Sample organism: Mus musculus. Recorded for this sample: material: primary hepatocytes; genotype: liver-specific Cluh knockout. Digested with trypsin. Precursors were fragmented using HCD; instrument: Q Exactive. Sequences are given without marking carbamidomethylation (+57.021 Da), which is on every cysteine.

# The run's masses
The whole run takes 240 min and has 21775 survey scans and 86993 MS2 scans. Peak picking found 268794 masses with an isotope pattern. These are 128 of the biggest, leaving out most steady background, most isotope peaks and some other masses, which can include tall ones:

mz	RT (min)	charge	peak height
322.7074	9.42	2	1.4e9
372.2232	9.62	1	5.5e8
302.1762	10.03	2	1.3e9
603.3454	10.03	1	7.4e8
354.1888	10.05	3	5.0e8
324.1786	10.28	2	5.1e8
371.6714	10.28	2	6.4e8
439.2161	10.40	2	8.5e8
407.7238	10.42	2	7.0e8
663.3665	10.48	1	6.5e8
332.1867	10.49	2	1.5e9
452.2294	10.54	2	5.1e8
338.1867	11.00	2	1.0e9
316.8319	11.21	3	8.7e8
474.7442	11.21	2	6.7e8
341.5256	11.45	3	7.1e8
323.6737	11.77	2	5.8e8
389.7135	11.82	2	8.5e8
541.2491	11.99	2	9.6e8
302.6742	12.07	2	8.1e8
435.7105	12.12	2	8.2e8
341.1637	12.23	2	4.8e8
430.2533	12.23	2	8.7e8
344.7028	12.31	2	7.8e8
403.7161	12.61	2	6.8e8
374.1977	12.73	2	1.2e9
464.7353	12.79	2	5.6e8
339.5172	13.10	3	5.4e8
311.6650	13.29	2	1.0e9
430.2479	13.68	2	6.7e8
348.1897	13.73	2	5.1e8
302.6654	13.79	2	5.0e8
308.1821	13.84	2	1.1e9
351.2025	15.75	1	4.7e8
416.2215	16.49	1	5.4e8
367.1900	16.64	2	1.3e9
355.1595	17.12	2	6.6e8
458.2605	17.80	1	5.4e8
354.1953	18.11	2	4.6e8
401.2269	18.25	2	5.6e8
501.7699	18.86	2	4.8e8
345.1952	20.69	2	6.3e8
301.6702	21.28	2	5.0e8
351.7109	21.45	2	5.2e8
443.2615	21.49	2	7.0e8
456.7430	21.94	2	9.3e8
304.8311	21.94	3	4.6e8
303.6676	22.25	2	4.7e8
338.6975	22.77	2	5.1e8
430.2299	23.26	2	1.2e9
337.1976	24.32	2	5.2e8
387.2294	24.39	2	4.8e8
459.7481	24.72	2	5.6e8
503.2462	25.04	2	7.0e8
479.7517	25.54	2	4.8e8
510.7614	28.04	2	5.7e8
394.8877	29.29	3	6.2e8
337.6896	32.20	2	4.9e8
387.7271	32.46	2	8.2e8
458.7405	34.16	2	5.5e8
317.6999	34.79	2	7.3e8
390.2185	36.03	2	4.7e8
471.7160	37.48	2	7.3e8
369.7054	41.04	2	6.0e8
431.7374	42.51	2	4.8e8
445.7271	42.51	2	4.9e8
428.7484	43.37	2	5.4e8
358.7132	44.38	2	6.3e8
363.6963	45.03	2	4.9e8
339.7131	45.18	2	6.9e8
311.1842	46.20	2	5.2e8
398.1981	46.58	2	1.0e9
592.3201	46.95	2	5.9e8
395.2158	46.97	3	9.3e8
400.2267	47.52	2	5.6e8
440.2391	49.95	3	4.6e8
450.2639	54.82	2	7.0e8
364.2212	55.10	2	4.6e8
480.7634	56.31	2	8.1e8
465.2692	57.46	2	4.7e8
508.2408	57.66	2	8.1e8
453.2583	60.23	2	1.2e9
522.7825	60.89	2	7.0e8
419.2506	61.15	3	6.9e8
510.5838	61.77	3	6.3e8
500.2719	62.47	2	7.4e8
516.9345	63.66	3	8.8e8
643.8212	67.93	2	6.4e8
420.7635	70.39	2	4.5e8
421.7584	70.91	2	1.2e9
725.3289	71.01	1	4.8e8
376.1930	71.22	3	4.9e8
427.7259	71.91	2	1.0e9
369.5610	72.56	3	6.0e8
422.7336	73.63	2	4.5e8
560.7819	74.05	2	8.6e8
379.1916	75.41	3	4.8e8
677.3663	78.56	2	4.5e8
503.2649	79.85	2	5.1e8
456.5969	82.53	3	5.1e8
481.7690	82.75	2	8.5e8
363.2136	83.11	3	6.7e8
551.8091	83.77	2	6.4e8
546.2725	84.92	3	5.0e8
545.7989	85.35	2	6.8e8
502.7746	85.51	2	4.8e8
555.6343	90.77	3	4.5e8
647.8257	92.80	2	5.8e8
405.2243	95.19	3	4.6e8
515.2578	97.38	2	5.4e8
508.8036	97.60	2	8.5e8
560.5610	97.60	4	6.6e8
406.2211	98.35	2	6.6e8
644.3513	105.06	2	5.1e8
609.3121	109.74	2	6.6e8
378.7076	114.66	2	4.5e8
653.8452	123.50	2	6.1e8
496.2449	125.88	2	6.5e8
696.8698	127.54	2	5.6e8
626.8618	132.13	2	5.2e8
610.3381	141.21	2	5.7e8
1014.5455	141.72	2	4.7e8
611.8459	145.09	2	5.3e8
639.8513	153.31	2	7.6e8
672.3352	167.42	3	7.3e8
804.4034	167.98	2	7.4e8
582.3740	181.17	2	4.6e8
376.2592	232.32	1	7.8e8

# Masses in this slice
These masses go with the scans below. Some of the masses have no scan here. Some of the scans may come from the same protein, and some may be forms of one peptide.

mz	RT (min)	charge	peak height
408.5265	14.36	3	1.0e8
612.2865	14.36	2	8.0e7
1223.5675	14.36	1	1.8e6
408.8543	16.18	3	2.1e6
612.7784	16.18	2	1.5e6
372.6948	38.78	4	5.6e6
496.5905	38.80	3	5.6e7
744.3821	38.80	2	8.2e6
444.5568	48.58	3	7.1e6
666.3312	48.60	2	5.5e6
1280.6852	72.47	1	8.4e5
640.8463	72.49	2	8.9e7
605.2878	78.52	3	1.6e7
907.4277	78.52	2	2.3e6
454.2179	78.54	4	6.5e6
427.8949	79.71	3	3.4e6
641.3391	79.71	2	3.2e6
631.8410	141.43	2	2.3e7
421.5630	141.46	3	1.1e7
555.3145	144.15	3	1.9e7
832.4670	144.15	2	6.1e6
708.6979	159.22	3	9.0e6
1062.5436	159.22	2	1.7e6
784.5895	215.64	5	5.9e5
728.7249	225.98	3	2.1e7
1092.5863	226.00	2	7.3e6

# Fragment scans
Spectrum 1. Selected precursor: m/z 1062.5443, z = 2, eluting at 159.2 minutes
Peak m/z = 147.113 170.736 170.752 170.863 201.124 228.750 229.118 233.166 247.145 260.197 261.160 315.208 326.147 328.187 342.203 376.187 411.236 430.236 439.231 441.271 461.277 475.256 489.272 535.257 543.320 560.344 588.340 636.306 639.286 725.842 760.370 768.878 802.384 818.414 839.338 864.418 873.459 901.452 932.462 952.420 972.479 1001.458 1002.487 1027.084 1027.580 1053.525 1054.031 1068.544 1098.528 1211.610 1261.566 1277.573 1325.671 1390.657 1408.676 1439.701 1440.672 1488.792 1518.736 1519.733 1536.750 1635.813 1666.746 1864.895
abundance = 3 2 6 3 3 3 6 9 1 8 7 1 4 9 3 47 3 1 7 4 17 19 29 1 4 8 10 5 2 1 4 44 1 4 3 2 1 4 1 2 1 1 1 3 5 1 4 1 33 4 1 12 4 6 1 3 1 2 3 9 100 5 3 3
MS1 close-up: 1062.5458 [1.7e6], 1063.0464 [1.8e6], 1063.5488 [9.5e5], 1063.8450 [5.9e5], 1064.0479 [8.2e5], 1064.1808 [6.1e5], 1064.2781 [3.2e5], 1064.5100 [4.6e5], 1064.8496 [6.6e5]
Identified fragments:
mz,ion
147.113,y1 +K
260.197,y2 +I
535.257,y4 +CD
636.306,y5 +T
864.418,y7 +EV
1098.528,y9 +PH
1211.610,y10 +L
1439.701,y12 +NN
1536.750,y13 +P
768.878,y13^2
1635.813,y14 +V
818.414,y14^2
932.462,y16^2 +DL
261.160,b2 +FI
376.187,b3 +D
489.272,b4 +L
588.340,b5 +V
1488.792,b13
1864.895,b16 +TCD
1518.736,y13-18
1519.733,y13-17
760.370,y13-17^2
233.166,a2
461.277,a4
560.344,a5
1054.031,precursor-17^2
201.124,int VT
229.118,int ID
326.147,int PNN
328.187,int DLV
342.203,int IDL
439.231,int PNNL
441.271,int IDLV
Best candidate: FIDLVPNNLPHEVTCDIK 99%

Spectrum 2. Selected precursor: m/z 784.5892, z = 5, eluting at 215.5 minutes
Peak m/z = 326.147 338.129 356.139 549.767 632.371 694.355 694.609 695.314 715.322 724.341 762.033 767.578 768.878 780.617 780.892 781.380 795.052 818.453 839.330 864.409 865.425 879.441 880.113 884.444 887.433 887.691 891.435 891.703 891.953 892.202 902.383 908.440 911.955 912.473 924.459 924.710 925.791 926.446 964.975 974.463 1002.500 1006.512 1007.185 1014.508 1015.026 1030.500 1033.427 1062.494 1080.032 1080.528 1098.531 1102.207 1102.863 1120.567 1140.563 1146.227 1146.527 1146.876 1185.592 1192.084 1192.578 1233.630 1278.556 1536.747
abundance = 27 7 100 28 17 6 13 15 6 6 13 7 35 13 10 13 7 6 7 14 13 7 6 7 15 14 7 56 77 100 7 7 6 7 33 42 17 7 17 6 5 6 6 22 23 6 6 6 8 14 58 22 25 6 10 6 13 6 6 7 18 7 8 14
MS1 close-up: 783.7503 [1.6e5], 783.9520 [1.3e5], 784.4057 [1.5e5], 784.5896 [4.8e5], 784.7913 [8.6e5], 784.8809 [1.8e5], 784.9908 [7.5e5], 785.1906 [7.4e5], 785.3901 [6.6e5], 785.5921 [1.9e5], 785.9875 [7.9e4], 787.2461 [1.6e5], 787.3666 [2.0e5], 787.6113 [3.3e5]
Compared with scan 1, this peptide measures about 1794.84 Da heavier. Shared peaks include scan 1's y7, y9, y13 and y13^2.
Identified fragments:
mz,ion
864.409,y7
1098.531,y9 +PH
549.767,y9^2
1536.747,y13
768.878,y13^2
879.441,y22^3
1006.512,y25^3 +MIH
356.139,b3 +SHM
902.383,b8
1033.427,b9 +M
1146.527,b10 +I
724.341,b18^3
762.033,b19^3 +L
1192.084,b20^2 +V
795.052,b20^3
865.425,b22^3 +PN
1080.528,y9-18
338.129,b3-18
326.147,int PNN
1192.578,b20^2 iso1
Best candidate: SHMPYTNAMIHEVQRFIDLVPNNLPHEVTCDIK 90%

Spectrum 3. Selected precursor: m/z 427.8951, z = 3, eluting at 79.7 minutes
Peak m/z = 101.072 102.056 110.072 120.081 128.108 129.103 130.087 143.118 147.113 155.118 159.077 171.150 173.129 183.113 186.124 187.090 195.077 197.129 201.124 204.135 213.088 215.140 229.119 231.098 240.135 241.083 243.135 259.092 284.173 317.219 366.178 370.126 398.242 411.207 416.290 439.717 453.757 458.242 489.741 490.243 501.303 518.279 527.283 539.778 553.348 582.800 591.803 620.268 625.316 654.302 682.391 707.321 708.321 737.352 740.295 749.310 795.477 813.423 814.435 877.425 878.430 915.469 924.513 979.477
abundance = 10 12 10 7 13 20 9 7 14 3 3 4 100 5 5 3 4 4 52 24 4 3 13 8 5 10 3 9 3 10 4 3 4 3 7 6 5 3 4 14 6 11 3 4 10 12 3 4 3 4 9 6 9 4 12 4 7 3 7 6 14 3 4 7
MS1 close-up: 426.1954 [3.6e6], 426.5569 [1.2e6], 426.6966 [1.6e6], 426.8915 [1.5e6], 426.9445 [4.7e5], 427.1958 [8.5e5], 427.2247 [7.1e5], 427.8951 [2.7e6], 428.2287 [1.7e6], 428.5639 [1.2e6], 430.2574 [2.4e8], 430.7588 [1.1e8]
Identified fragments:
mz,ion
147.113,y1 +K
204.135,y2 +G
317.219,y3 +I
416.290,y4 +V
553.348,y5 +H
682.391,y6 +E
795.477,y7 +I
398.242,y7^2
924.513,y8 +E
527.283,y9^2 +E
591.803,y10^2 +Q[+0.9840]
229.119,b2 +VQ[+0.9840]
539.778,b9^2
129.103,y1-18
130.087,y1-17
186.124,y2-18
453.757,y8-18^2
518.279,y9-18^2
582.800,y10-18^2
201.124,a2
366.178,int EHV
102.056,immonium E
110.072,immonium H
Best candidate: VQ[+0.9840]EEIEHVIGK 99%

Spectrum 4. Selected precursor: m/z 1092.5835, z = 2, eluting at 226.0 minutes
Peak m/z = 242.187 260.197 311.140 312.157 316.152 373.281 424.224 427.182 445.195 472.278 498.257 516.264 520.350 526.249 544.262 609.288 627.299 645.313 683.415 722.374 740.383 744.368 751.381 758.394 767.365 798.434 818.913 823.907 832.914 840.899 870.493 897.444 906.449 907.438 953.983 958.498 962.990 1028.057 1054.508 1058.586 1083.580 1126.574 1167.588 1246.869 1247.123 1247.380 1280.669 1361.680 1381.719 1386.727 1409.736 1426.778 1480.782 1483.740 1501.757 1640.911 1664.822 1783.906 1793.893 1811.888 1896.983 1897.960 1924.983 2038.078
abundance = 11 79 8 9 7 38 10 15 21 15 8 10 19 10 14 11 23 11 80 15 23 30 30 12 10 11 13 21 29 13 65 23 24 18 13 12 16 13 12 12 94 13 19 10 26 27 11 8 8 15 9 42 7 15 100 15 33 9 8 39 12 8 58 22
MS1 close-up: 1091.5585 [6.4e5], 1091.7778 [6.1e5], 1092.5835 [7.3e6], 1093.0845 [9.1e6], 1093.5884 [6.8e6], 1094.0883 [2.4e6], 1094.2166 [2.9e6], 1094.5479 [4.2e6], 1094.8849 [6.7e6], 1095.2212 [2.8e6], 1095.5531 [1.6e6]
Identified fragments:
mz,ion
260.197,y2 +IK
373.281,y3 +L
520.350,y4 +F
683.415,y5 +Y
798.434,y6 +D
1058.586,y8 +FI
1426.778,y11 +PRD
1640.911,y13 +TI
870.493,y14^2 +V
1028.057,y17^2 +SLD
445.195,b4
544.262,b5 +V
645.313,b6 +T
758.394,b7 +I
1126.574,b10 +PRD
1386.727,b12 +FI
1501.757,b13 +D
751.381,b13^2
1664.822,b14 +Y
832.914,b14^2
1811.888,b15 +F
906.449,b15^2
1924.983,b16 +L
962.990,b16^2
242.187,y2-18
312.157,b3-18
427.182,b4-18
526.249,b5-18
627.299,b6-18
740.383,b7-18
1483.740,b13-18
823.907,b14-18^2
1793.893,b15-18
897.444,b15-18^2
953.983,b16-18^2
516.264,a5
1783.906,a15
1896.983,a16
1083.580,precursor-18^2
311.140,int YF
316.152,int SLD
424.224,int YFL
744.368,int PRDFID
Best candidate: ESLDVTIPRDFIDYFLIK 99%

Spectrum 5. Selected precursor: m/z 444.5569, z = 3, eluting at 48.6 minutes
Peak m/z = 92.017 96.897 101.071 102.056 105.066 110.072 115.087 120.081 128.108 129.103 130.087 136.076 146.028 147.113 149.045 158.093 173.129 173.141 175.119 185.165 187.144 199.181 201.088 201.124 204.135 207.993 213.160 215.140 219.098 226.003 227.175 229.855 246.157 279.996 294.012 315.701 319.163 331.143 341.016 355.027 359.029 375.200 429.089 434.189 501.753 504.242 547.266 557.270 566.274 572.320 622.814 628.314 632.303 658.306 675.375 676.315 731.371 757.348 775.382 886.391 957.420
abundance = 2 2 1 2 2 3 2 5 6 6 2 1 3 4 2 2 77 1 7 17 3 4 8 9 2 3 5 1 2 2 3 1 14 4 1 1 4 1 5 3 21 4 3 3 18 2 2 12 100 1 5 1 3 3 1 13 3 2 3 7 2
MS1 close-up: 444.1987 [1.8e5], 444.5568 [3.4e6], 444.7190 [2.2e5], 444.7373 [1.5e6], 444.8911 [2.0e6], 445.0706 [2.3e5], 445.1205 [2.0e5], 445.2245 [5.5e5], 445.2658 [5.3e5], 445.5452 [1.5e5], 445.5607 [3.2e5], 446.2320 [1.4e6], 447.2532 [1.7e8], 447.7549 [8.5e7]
Identified fragments:
mz,ion
175.119,y1 +R
246.157,y2 +A
375.200,y3 +E
504.242,y4 +E
632.303,y5 +Q
731.371,y6 +V
501.753,y8^2 +DR
566.274,y9^2 +E
622.814,y10^2 +I
201.124,b2 +SI
158.093,y1-17
557.270,y9-18^2
173.129,a2
201.088,int EA
101.071,immonium Q
102.056,immonium E
Best candidate: SIEDRVQEEAR 99%

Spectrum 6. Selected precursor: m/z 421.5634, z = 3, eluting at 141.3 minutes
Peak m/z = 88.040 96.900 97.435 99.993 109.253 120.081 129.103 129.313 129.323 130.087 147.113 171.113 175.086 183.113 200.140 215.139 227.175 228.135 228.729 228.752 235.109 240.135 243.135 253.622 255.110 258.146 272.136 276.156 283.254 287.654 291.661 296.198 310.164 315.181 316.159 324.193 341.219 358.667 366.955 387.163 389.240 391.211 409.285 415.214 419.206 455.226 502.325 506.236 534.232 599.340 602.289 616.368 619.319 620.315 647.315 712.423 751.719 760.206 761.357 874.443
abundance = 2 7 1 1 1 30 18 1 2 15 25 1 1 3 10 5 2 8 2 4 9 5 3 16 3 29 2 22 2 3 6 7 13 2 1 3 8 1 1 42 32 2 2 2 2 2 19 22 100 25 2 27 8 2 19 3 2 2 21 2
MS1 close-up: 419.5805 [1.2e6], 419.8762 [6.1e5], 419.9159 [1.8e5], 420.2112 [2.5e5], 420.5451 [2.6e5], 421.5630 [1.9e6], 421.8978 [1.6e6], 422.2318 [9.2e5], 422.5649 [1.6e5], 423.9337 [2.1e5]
Identified fragments:
mz,ion
147.113,y1 +K
276.156,y2 +E
389.240,y3 +L
502.325,y4 +L
616.368,y5 +N
272.136,b2 +DR
387.163,b3 +D
534.232,b4 +F
647.315,b5 +L
761.357,b6 +N
874.443,b7 +L
129.103,y1-18
130.087,y1-17
258.146,y2-18
599.340,y5-17
712.423,y6-17
255.110,b2-17
88.040,a1
506.236,a4
619.319,a5
200.140,int LN-28
215.139,int LE-28
227.175,int LL
228.135,int LN
243.135,int LE
341.219,int LNL
419.206,int RDF
120.081,immonium F
Best candidate: DRDFLNLLEK 99%

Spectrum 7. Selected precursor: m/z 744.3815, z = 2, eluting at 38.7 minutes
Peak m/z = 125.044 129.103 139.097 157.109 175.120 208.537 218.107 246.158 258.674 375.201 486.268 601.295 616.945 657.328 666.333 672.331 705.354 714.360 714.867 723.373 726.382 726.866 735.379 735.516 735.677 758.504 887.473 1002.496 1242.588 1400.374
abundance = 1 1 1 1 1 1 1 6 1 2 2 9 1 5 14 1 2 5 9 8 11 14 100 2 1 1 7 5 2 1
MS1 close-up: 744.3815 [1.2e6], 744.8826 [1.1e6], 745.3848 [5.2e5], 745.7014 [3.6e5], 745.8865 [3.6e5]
Against scan 5, this peptide measures about 156.10 Da heavier. The peaks in common include scan 5's y1, y2 and y3. Moved by the same mass: scan 5's y6 to 887.473 (y7 here).
Identified fragments:
mz,ion
175.120,y1 +R
246.158,y2 +A
375.201,y3 +E
887.473,y7
1002.496,y8 +D
666.333,y11^2 +SIE
486.268,b4
601.295,b5 +D
657.328,b11^2
157.109,y1-18
735.379,precursor-18^2
Best candidate: RSIEDRVQEEAR 99%

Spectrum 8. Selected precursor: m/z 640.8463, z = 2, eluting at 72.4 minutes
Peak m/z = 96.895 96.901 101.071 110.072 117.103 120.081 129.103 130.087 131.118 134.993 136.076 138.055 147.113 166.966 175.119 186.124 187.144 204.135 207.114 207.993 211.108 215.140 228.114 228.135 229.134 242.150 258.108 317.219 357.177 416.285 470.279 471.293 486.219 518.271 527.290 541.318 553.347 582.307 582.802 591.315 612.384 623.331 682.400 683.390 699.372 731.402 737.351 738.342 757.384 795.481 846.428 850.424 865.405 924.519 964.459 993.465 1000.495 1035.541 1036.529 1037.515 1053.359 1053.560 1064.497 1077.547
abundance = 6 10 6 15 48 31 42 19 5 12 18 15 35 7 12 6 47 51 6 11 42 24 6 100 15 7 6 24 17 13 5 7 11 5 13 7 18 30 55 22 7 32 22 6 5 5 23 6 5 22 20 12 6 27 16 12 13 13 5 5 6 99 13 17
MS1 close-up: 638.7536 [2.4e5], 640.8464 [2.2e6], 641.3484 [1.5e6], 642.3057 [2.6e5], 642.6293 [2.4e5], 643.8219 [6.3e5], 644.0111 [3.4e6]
Relative to scan 3, the neutral mass is about 0.99 Da lighter. The peaks in common include that scan's y2, y3, y4, y5, y6, y7, y8 and y9^2. Moved by the same mass, divided by the ion's charge: scan 3's b2 to 228.135, y10^2 to 591.315.
Identified fragments:
mz,ion
147.113,y1 +K
204.135,y2 +G
317.219,y3 +I
416.285,y4 +V
553.347,y5 +H
682.400,y6 +E
795.481,y7 +I
924.519,y8 +E
1053.560,y9 +E
527.290,y9^2
591.315,y10^2 +Q
228.135,b2 +VQ
357.177,b3 +E
486.219,b4 +E
865.405,b7 +IEH
964.459,b8 +V
1077.547,b9 +I
129.103,y1-18
130.087,y1-17
186.124,y2-18
1035.541,y9-18
1036.529,y9-17
518.271,y9-18^2
582.307,y10-18^2
582.802,y10-17^2
211.108,b2-17
258.108,int QE
101.071,immonium Q
110.072,immonium H
Best candidate: VQEEIEHVIGK 99%

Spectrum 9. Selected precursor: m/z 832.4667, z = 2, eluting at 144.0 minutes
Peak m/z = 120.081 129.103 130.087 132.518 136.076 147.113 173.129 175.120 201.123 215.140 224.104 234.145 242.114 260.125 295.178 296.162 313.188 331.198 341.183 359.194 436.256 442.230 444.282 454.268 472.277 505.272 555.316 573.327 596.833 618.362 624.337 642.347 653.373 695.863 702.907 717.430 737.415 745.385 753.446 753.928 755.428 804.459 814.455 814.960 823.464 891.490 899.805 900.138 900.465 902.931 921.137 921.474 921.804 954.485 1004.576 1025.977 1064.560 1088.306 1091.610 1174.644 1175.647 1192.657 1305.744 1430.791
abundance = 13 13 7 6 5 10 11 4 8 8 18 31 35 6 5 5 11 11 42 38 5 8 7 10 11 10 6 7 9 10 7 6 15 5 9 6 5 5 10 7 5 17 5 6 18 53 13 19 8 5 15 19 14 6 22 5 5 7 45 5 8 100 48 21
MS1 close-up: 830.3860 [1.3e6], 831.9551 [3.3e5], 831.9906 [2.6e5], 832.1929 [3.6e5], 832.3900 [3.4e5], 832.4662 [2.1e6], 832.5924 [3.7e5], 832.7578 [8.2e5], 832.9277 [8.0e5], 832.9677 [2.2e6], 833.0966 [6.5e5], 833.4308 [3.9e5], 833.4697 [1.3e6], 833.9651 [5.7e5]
Identified fragments:
mz,ion
147.113,y1 +K
234.145,y2 +S
505.272,y4 +RD
618.362,y5 +L
717.430,y6 +V
804.459,y7 +S
891.490,y8 +S
1004.576,y9 +L
1091.610,y10 +S
1192.657,y11 +T
596.833,y11^2
1305.744,y12 +I
653.373,y12^2
702.907,y13^2 +V
260.125,b3 +GTT
359.194,b4 +V
472.277,b5 +I
573.327,b6 +T
1430.791,b14
129.103,y1-18
130.087,y1-17
1174.644,y11-18
242.114,b3-18
341.183,b4-18
454.268,b5-18
555.316,b6-18
642.347,b7-18
755.428,b8-18
331.198,a4
444.282,a5
823.464,precursor-18^2
173.129,int TV-28
201.123,int TV
215.140,int IT
Best candidate: GTTVITSLSSVLRDSK 99%

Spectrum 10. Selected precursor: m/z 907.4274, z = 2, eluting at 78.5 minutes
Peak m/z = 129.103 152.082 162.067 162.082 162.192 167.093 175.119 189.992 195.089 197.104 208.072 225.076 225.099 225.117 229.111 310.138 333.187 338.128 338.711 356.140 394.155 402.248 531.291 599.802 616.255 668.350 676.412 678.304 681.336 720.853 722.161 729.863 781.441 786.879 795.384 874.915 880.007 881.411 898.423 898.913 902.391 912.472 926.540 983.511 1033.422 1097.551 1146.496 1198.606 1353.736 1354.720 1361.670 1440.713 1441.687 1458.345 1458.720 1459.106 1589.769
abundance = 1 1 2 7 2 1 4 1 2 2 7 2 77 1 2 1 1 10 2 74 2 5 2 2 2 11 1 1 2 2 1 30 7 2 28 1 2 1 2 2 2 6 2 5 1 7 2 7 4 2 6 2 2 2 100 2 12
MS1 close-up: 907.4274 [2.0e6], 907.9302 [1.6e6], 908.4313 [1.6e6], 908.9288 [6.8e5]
Compared with scan 2, the neutral mass is about 2105.07 Da lighter. Shared peaks include scan 2's b3, b8 and b9.
Identified fragments:
mz,ion
175.119,y1 +R
402.248,y3 +VQ
531.291,y4 +E
668.350,y5 +H
781.441,y6 +I
912.472,y7 +M
983.511,y8 +A
1097.551,y9 +N
1198.606,y10 +T
599.802,y10^2
1361.670,y11 +Y
681.336,y11^2
1458.720,y12 +P
729.863,y12^2
1589.769,y13 +M
795.384,y13^2
225.099,b2 +SH
356.140,b3 +M
616.255,b5 +PY
902.391,b8 +TNA
1033.422,b9 +M
1146.496,b10 +I
1440.713,y12-18
1441.687,y12-17
720.853,y12-18^2
786.879,y13-17^2
338.128,b3-18
197.104,a2
898.423,precursor-18^2
898.913,precursor-17^2
Best candidate: SHMPYTNAMIHEVQR 99%

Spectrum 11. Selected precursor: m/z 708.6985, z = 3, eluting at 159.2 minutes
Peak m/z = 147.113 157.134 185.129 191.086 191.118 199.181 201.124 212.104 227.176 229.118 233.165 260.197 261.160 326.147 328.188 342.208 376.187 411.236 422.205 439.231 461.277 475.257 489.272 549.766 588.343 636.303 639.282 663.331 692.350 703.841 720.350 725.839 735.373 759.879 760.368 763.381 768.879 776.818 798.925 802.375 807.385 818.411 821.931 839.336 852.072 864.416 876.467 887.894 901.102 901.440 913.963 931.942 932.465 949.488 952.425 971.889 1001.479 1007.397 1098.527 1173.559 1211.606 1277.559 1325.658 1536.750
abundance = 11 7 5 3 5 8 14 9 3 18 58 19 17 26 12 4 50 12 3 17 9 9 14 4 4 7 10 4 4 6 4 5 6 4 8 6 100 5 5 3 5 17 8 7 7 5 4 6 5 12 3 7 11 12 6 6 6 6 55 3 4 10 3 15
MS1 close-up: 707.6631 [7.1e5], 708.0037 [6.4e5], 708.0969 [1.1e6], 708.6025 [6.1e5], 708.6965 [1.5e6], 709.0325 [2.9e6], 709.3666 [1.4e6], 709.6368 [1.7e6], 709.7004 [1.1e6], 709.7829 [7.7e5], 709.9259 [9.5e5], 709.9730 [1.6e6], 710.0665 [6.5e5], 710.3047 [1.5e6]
The same neutral mass as scan 1, at another charge and at about the same time. Shared peaks include that scan's y5, y7, y9, y10, y13, y13^2, y14^2 and y16^2.
Identified fragments:
mz,ion
147.113,y1 +K
260.197,y2 +I
636.303,y5 +TCD
735.373,y6 +V
864.416,y7 +E
1001.479,y8 +H
1098.527,y9 +P
549.766,y9^2
1211.606,y10 +L
1325.658,y11 +N
663.331,y11^2
720.350,y12^2 +N
1536.750,y13 +P
768.879,y13^2
818.411,y14^2 +V
932.465,y16^2 +DL
261.160,b2 +FI
376.187,b3 +D
489.272,b4 +L
588.343,b5 +V
759.879,y13-18^2
760.368,y13-17^2
233.165,a2
461.277,a4
201.124,int VT
212.104,int PN
229.118,int ID
326.147,int PNN
328.188,int DLV
439.231,int PNNL
Best candidate: FIDLVPNNLPHEVTCDIK 99%

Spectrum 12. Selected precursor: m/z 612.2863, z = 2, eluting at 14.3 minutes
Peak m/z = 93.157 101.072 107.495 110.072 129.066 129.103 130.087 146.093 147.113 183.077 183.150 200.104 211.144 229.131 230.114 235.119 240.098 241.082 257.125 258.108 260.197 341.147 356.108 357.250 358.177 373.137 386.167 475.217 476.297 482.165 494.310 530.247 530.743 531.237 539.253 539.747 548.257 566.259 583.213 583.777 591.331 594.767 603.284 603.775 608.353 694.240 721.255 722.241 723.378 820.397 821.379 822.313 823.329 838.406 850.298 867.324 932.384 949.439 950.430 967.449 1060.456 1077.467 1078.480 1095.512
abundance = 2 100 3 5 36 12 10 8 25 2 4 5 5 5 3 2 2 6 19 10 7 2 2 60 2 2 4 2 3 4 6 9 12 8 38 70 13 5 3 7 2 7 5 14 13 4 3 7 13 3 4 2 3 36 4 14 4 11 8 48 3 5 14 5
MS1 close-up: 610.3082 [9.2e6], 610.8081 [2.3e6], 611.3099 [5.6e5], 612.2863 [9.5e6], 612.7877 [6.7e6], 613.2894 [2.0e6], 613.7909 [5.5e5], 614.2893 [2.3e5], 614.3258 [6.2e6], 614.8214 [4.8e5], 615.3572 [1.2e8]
Identified fragments:
mz,ion
147.113,y1 +K
260.197,y2 +L
357.250,y3 +P
494.310,y4 +H
608.353,y5 +N
723.378,y6 +D
838.406,y7 +D
967.449,y8 +E
1095.512,y9 +Q
548.257,y9^2
583.777,y10^2 +A
129.066,b2 +GA
257.125,b3 +Q
386.167,b4 +E
867.324,b8
1077.467,b10 +PL
129.103,y1-18
130.087,y1-17
476.297,y4-18
591.331,y5-17
820.397,y7-18
821.379,y7-17
949.439,y8-18
950.430,y8-17
1078.480,y9-17
539.253,y9-18^2
539.747,y9-17^2
240.098,b3-17
850.298,b8-17
101.072,a2
229.131,a3
603.284,precursor-18^2
603.775,precursor-17^2
183.150,int PL-28
200.104,int AQ
211.144,int PL
230.114,int QE-28
235.119,int HP
258.108,int QE
373.137,int QED
482.165,int DDNH
110.072,immonium H
Best candidate: GAQEDDNHPLK 99%

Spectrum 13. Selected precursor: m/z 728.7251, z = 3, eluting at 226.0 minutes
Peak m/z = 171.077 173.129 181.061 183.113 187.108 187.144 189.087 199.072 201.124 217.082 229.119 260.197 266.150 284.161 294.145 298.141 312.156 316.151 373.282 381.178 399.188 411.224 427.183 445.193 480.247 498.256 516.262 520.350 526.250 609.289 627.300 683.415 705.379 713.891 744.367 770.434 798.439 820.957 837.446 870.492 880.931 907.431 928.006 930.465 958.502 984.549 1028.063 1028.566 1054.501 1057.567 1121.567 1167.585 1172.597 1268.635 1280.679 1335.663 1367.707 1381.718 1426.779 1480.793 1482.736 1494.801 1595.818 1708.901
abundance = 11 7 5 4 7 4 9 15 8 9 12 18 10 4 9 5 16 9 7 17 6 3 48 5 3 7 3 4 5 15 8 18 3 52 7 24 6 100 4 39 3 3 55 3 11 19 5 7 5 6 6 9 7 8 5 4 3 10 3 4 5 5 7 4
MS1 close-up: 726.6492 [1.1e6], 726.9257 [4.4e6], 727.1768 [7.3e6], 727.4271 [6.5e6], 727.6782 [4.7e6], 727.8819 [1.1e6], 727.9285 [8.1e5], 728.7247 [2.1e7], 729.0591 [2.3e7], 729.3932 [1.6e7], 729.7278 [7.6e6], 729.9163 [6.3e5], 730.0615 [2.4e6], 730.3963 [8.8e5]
Same neutral mass as scan 4, at another charge and at about the same time. Shared peaks include that scan's y2, y3, y4, y5, y6, y11, y14^2 and y17^2.
Identified fragments:
mz,ion
260.197,y2 +IK
373.282,y3 +L
187.144,y3^2
520.350,y4 +F
683.415,y5 +Y
798.439,y6 +D
1426.779,y11
713.891,y11^2
770.434,y12^2 +I
820.957,y13^2 +T
870.492,y14^2 +V
928.006,y15^2 +D
984.549,y16^2 +L
1028.063,y17^2 +S
217.082,b2 +ES
445.193,b4 +LD
705.379,y11-17^2
199.072,b2-18
312.156,b3-18
427.183,b4-18
526.250,b5-18
627.300,b6-18
189.087,a2
173.129,int SL-28
183.113,int SL-18
201.124,int SL
229.119,int LD
298.141,int SLD-18
316.151,int SLD
744.367,int PRDFID
1028.566,y17^2 iso1
Best candidate: ESLDVTIPRDFIDYFLIK 99%

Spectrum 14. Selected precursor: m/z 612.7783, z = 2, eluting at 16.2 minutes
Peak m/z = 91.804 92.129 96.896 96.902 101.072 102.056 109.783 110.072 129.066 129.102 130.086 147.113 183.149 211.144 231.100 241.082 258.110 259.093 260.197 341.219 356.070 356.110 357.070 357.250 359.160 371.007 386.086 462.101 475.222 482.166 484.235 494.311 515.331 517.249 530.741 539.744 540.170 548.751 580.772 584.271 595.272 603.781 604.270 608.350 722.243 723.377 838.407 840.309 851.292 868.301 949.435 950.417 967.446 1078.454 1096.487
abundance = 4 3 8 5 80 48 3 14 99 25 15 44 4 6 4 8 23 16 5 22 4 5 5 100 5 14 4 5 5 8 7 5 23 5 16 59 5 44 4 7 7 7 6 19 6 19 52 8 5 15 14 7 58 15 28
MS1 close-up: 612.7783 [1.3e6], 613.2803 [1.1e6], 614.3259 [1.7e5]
Against scan 12, this peptide measures about 0.98 Da heavier. Recurring here: scan 12's y1, y2, y3, y4, y5, y6, y7 and y8. Shifted by that mass, divided by the ion's charge: that scan's b3 to 258.110, b8 to 868.301, b10 to 1078.454, y9 to 1096.487, y9^2 to 548.751.
Identified fragments:
mz,ion
147.113,y1 +K
260.197,y2 +L
357.250,y3 +P
494.311,y4 +H
608.350,y5 +N
723.377,y6 +D
838.407,y7 +D
967.446,y8 +E
484.235,y8^2
1096.487,y9 +Q[+0.9840]
548.751,y9^2
584.271,y10^2 +A
129.066,b2 +GA
258.110,b3 +Q[+0.9840]
868.301,b8
1078.454,b10 +PL
129.102,y1-18
130.086,y1-17
949.435,y8-18
950.417,y8-17
475.222,y8-18^2
539.744,y9-18^2
241.082,b3-17
851.292,b8-17
101.072,a2
840.309,a8
603.781,precursor-18^2
604.270,precursor-17^2
183.149,int PL-28
211.144,int PL
231.100,int Q[+0.9840]E-28
259.093,int Q[+0.9840]E
482.166,int DDNH
102.056,immonium E
110.072,immonium H
Best candidate: GAQ[+0.9840]EDDNHPLK 99%

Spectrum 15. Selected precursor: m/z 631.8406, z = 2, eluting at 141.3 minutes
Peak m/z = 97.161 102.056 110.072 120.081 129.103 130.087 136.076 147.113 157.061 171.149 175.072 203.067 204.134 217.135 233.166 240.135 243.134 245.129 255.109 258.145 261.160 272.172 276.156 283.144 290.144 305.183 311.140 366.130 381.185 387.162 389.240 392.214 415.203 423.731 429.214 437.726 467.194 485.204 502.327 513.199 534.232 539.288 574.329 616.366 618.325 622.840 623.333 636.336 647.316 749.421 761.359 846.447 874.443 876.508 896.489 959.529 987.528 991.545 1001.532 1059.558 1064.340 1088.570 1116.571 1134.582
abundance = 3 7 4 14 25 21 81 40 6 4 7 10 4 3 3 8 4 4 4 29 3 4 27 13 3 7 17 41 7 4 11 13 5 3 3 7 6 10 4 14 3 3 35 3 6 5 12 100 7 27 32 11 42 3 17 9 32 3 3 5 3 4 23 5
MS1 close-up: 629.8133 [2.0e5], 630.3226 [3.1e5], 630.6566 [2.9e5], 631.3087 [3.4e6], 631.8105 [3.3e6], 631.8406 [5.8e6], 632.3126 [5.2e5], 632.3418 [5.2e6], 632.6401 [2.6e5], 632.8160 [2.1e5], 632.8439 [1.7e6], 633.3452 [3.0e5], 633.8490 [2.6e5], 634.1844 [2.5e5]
The same neutral mass as scan 6, at another charge and at about the same time. Recurring here: scan 6's b5, b6, b7, y1, y2, y3, y4 and y5.
Identified fragments:
mz,ion
147.113,y1 +K
276.156,y2 +E
389.240,y3 +L
502.327,y4 +L
616.366,y5 +N
991.545,y8 +DFL
574.329,y9^2 +R
387.162,b3 +DRD
534.232,b4 +F
647.316,b5 +L
761.359,b6 +N
381.185,b6^2
874.443,b7 +L
437.726,b7^2
987.528,b8 +L
1116.571,b9 +E
129.103,y1-18
130.087,y1-17
258.145,y2-18
255.109,b2-17
429.214,b7-17^2
846.447,a7
959.529,a8
1088.570,a9
622.840,precursor-18^2
623.333,precursor-17^2
233.166,int FL-28
243.134,int LE
261.160,int FL
102.056,immonium E
120.081,immonium F
Best candidate: DRDFLNLLEK 99%
Likely also present: SDYFIPFSTGK (2+, m/z 631.31): b2 203.067, y2 204.134, y3 305.183, b3 366.130, y4 392.214, b4 513.199, y6 636.336, y7 749.421, y8 896.489, y9 1059.558

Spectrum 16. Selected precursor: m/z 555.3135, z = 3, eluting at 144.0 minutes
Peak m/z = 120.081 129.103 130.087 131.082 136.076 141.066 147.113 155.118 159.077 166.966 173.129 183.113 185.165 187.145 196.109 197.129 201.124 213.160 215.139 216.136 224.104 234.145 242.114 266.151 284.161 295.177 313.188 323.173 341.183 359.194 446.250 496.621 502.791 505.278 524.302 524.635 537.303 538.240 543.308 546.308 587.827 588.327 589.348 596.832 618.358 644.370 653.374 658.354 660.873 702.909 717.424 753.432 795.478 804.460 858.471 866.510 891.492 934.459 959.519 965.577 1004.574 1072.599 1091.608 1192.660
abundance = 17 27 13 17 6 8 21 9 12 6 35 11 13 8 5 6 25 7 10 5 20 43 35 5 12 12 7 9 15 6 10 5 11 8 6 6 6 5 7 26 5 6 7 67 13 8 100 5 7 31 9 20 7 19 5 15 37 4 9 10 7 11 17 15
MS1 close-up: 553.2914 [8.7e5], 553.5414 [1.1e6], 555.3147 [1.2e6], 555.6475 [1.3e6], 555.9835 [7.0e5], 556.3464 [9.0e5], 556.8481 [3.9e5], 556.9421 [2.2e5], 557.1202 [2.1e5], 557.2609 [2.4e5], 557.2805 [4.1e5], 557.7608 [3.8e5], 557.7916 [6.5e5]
Same neutral mass as scan 9, in a different charge state and at about the same time. Shared peaks include scan 9's y7, y8, y9, y10, y11, y11^2, y12^2 and y13^2.
Identified fragments:
mz,ion
147.113,y1 +K
234.145,y2 +S
505.278,y4 +RD
618.358,y5 +L
717.424,y6 +V
804.460,y7 +S
891.492,y8 +S
446.250,y8^2
1004.574,y9 +L
502.791,y9^2
1091.608,y10 +S
546.308,y10^2
1192.660,y11 +T
596.832,y11^2
653.374,y12^2 +I
702.909,y13^2 +V
753.432,y14^2 +T
159.077,b2 +GT
359.194,b4 +TV
129.103,y1-18
130.087,y1-17
216.136,y2-18
537.303,y10-18^2
587.827,y11-18^2
644.370,y12-18^2
141.066,b2-18
242.114,b3-18
341.183,b4-18
131.082,a2
173.129,int TV-28
183.113,int TV-18
185.165,int VI-28
187.145,int IT-28
197.129,int IT-18
201.124,int TV
213.160,int VI
215.139,int IT
588.327,y11-18^2 iso1
Best candidate: GTTVITSLSSVLRDSK 99%

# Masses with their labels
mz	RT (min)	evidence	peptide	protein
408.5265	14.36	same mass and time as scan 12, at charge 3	GAQEDDNHPLK	Cyp2c54
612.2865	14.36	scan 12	GAQEDDNHPLK	Cyp2c54
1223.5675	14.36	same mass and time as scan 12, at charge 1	GAQEDDNHPLK	Cyp2c54
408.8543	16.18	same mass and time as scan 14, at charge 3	GAQ[+0.9840]EDDNHPLK	Cyp2c54
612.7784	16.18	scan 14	GAQ[+0.9840]EDDNHPLK	Cyp2c54
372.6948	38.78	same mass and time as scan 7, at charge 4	RSIEDRVQEEAR	Cyp2c54 (or a close relative)
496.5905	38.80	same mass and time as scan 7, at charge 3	RSIEDRVQEEAR	Cyp2c54 (or a close relative)
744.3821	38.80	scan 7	RSIEDRVQEEAR	Cyp2c54 (or a close relative)
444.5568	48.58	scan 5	SIEDRVQEEAR	Cyp2c54 (or a close relative)
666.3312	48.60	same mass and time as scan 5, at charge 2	SIEDRVQEEAR	Cyp2c54 (or a close relative)
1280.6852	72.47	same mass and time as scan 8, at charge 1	VQEEIEHVIGK	Cyp2c54 (or a close relative)
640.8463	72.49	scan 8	VQEEIEHVIGK	Cyp2c54 (or a close relative)
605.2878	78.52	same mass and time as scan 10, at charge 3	SHMPYTNAMIHEVQR	Cyp2c54
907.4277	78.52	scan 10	SHMPYTNAMIHEVQR	Cyp2c54
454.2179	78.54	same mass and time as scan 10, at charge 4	SHMPYTNAMIHEVQR	Cyp2c54
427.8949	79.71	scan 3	VQ[+0.9840]EEIEHVIGK	Cyp2c54 (or a close relative)
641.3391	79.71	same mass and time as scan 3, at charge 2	VQ[+0.9840]EEIEHVIGK	Cyp2c54 (or a close relative)
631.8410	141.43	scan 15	DRDFLNLLEK	Cyp2c54
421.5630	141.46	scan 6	DRDFLNLLEK	Cyp2c54
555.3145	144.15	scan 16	GTTVITSLSSVLRDSK	Cyp2c54
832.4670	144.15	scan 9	GTTVITSLSSVLRDSK	Cyp2c54
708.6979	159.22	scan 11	FIDLVPNNLPHEVTCDIK	Cyp2c54
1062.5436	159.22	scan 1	FIDLVPNNLPHEVTCDIK	Cyp2c54
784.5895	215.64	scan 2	SHMPYTNAMIHEVQRFIDLVPNNLPHEVTCDIK	Cyp2c54
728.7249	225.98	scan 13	ESLDVTIPRDFIDYFLIK	Cyp2c54
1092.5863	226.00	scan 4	ESLDVTIPRDFIDYFLIK	Cyp2c54

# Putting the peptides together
- Scans 1, 2, 3, 4, 5, 6, 7, 8, 9, 10, 11, 12, 13, 14, 15 and 16: 10 peptides of Cytochrome P450 2C54 (Cyp2c54, Q6XVG2). These scans cover residues 139-150, 191-200, 253-281, 323-333, 343-375 and 384-399 of its 490 residues. 3 of the peptides could also come from a close relative.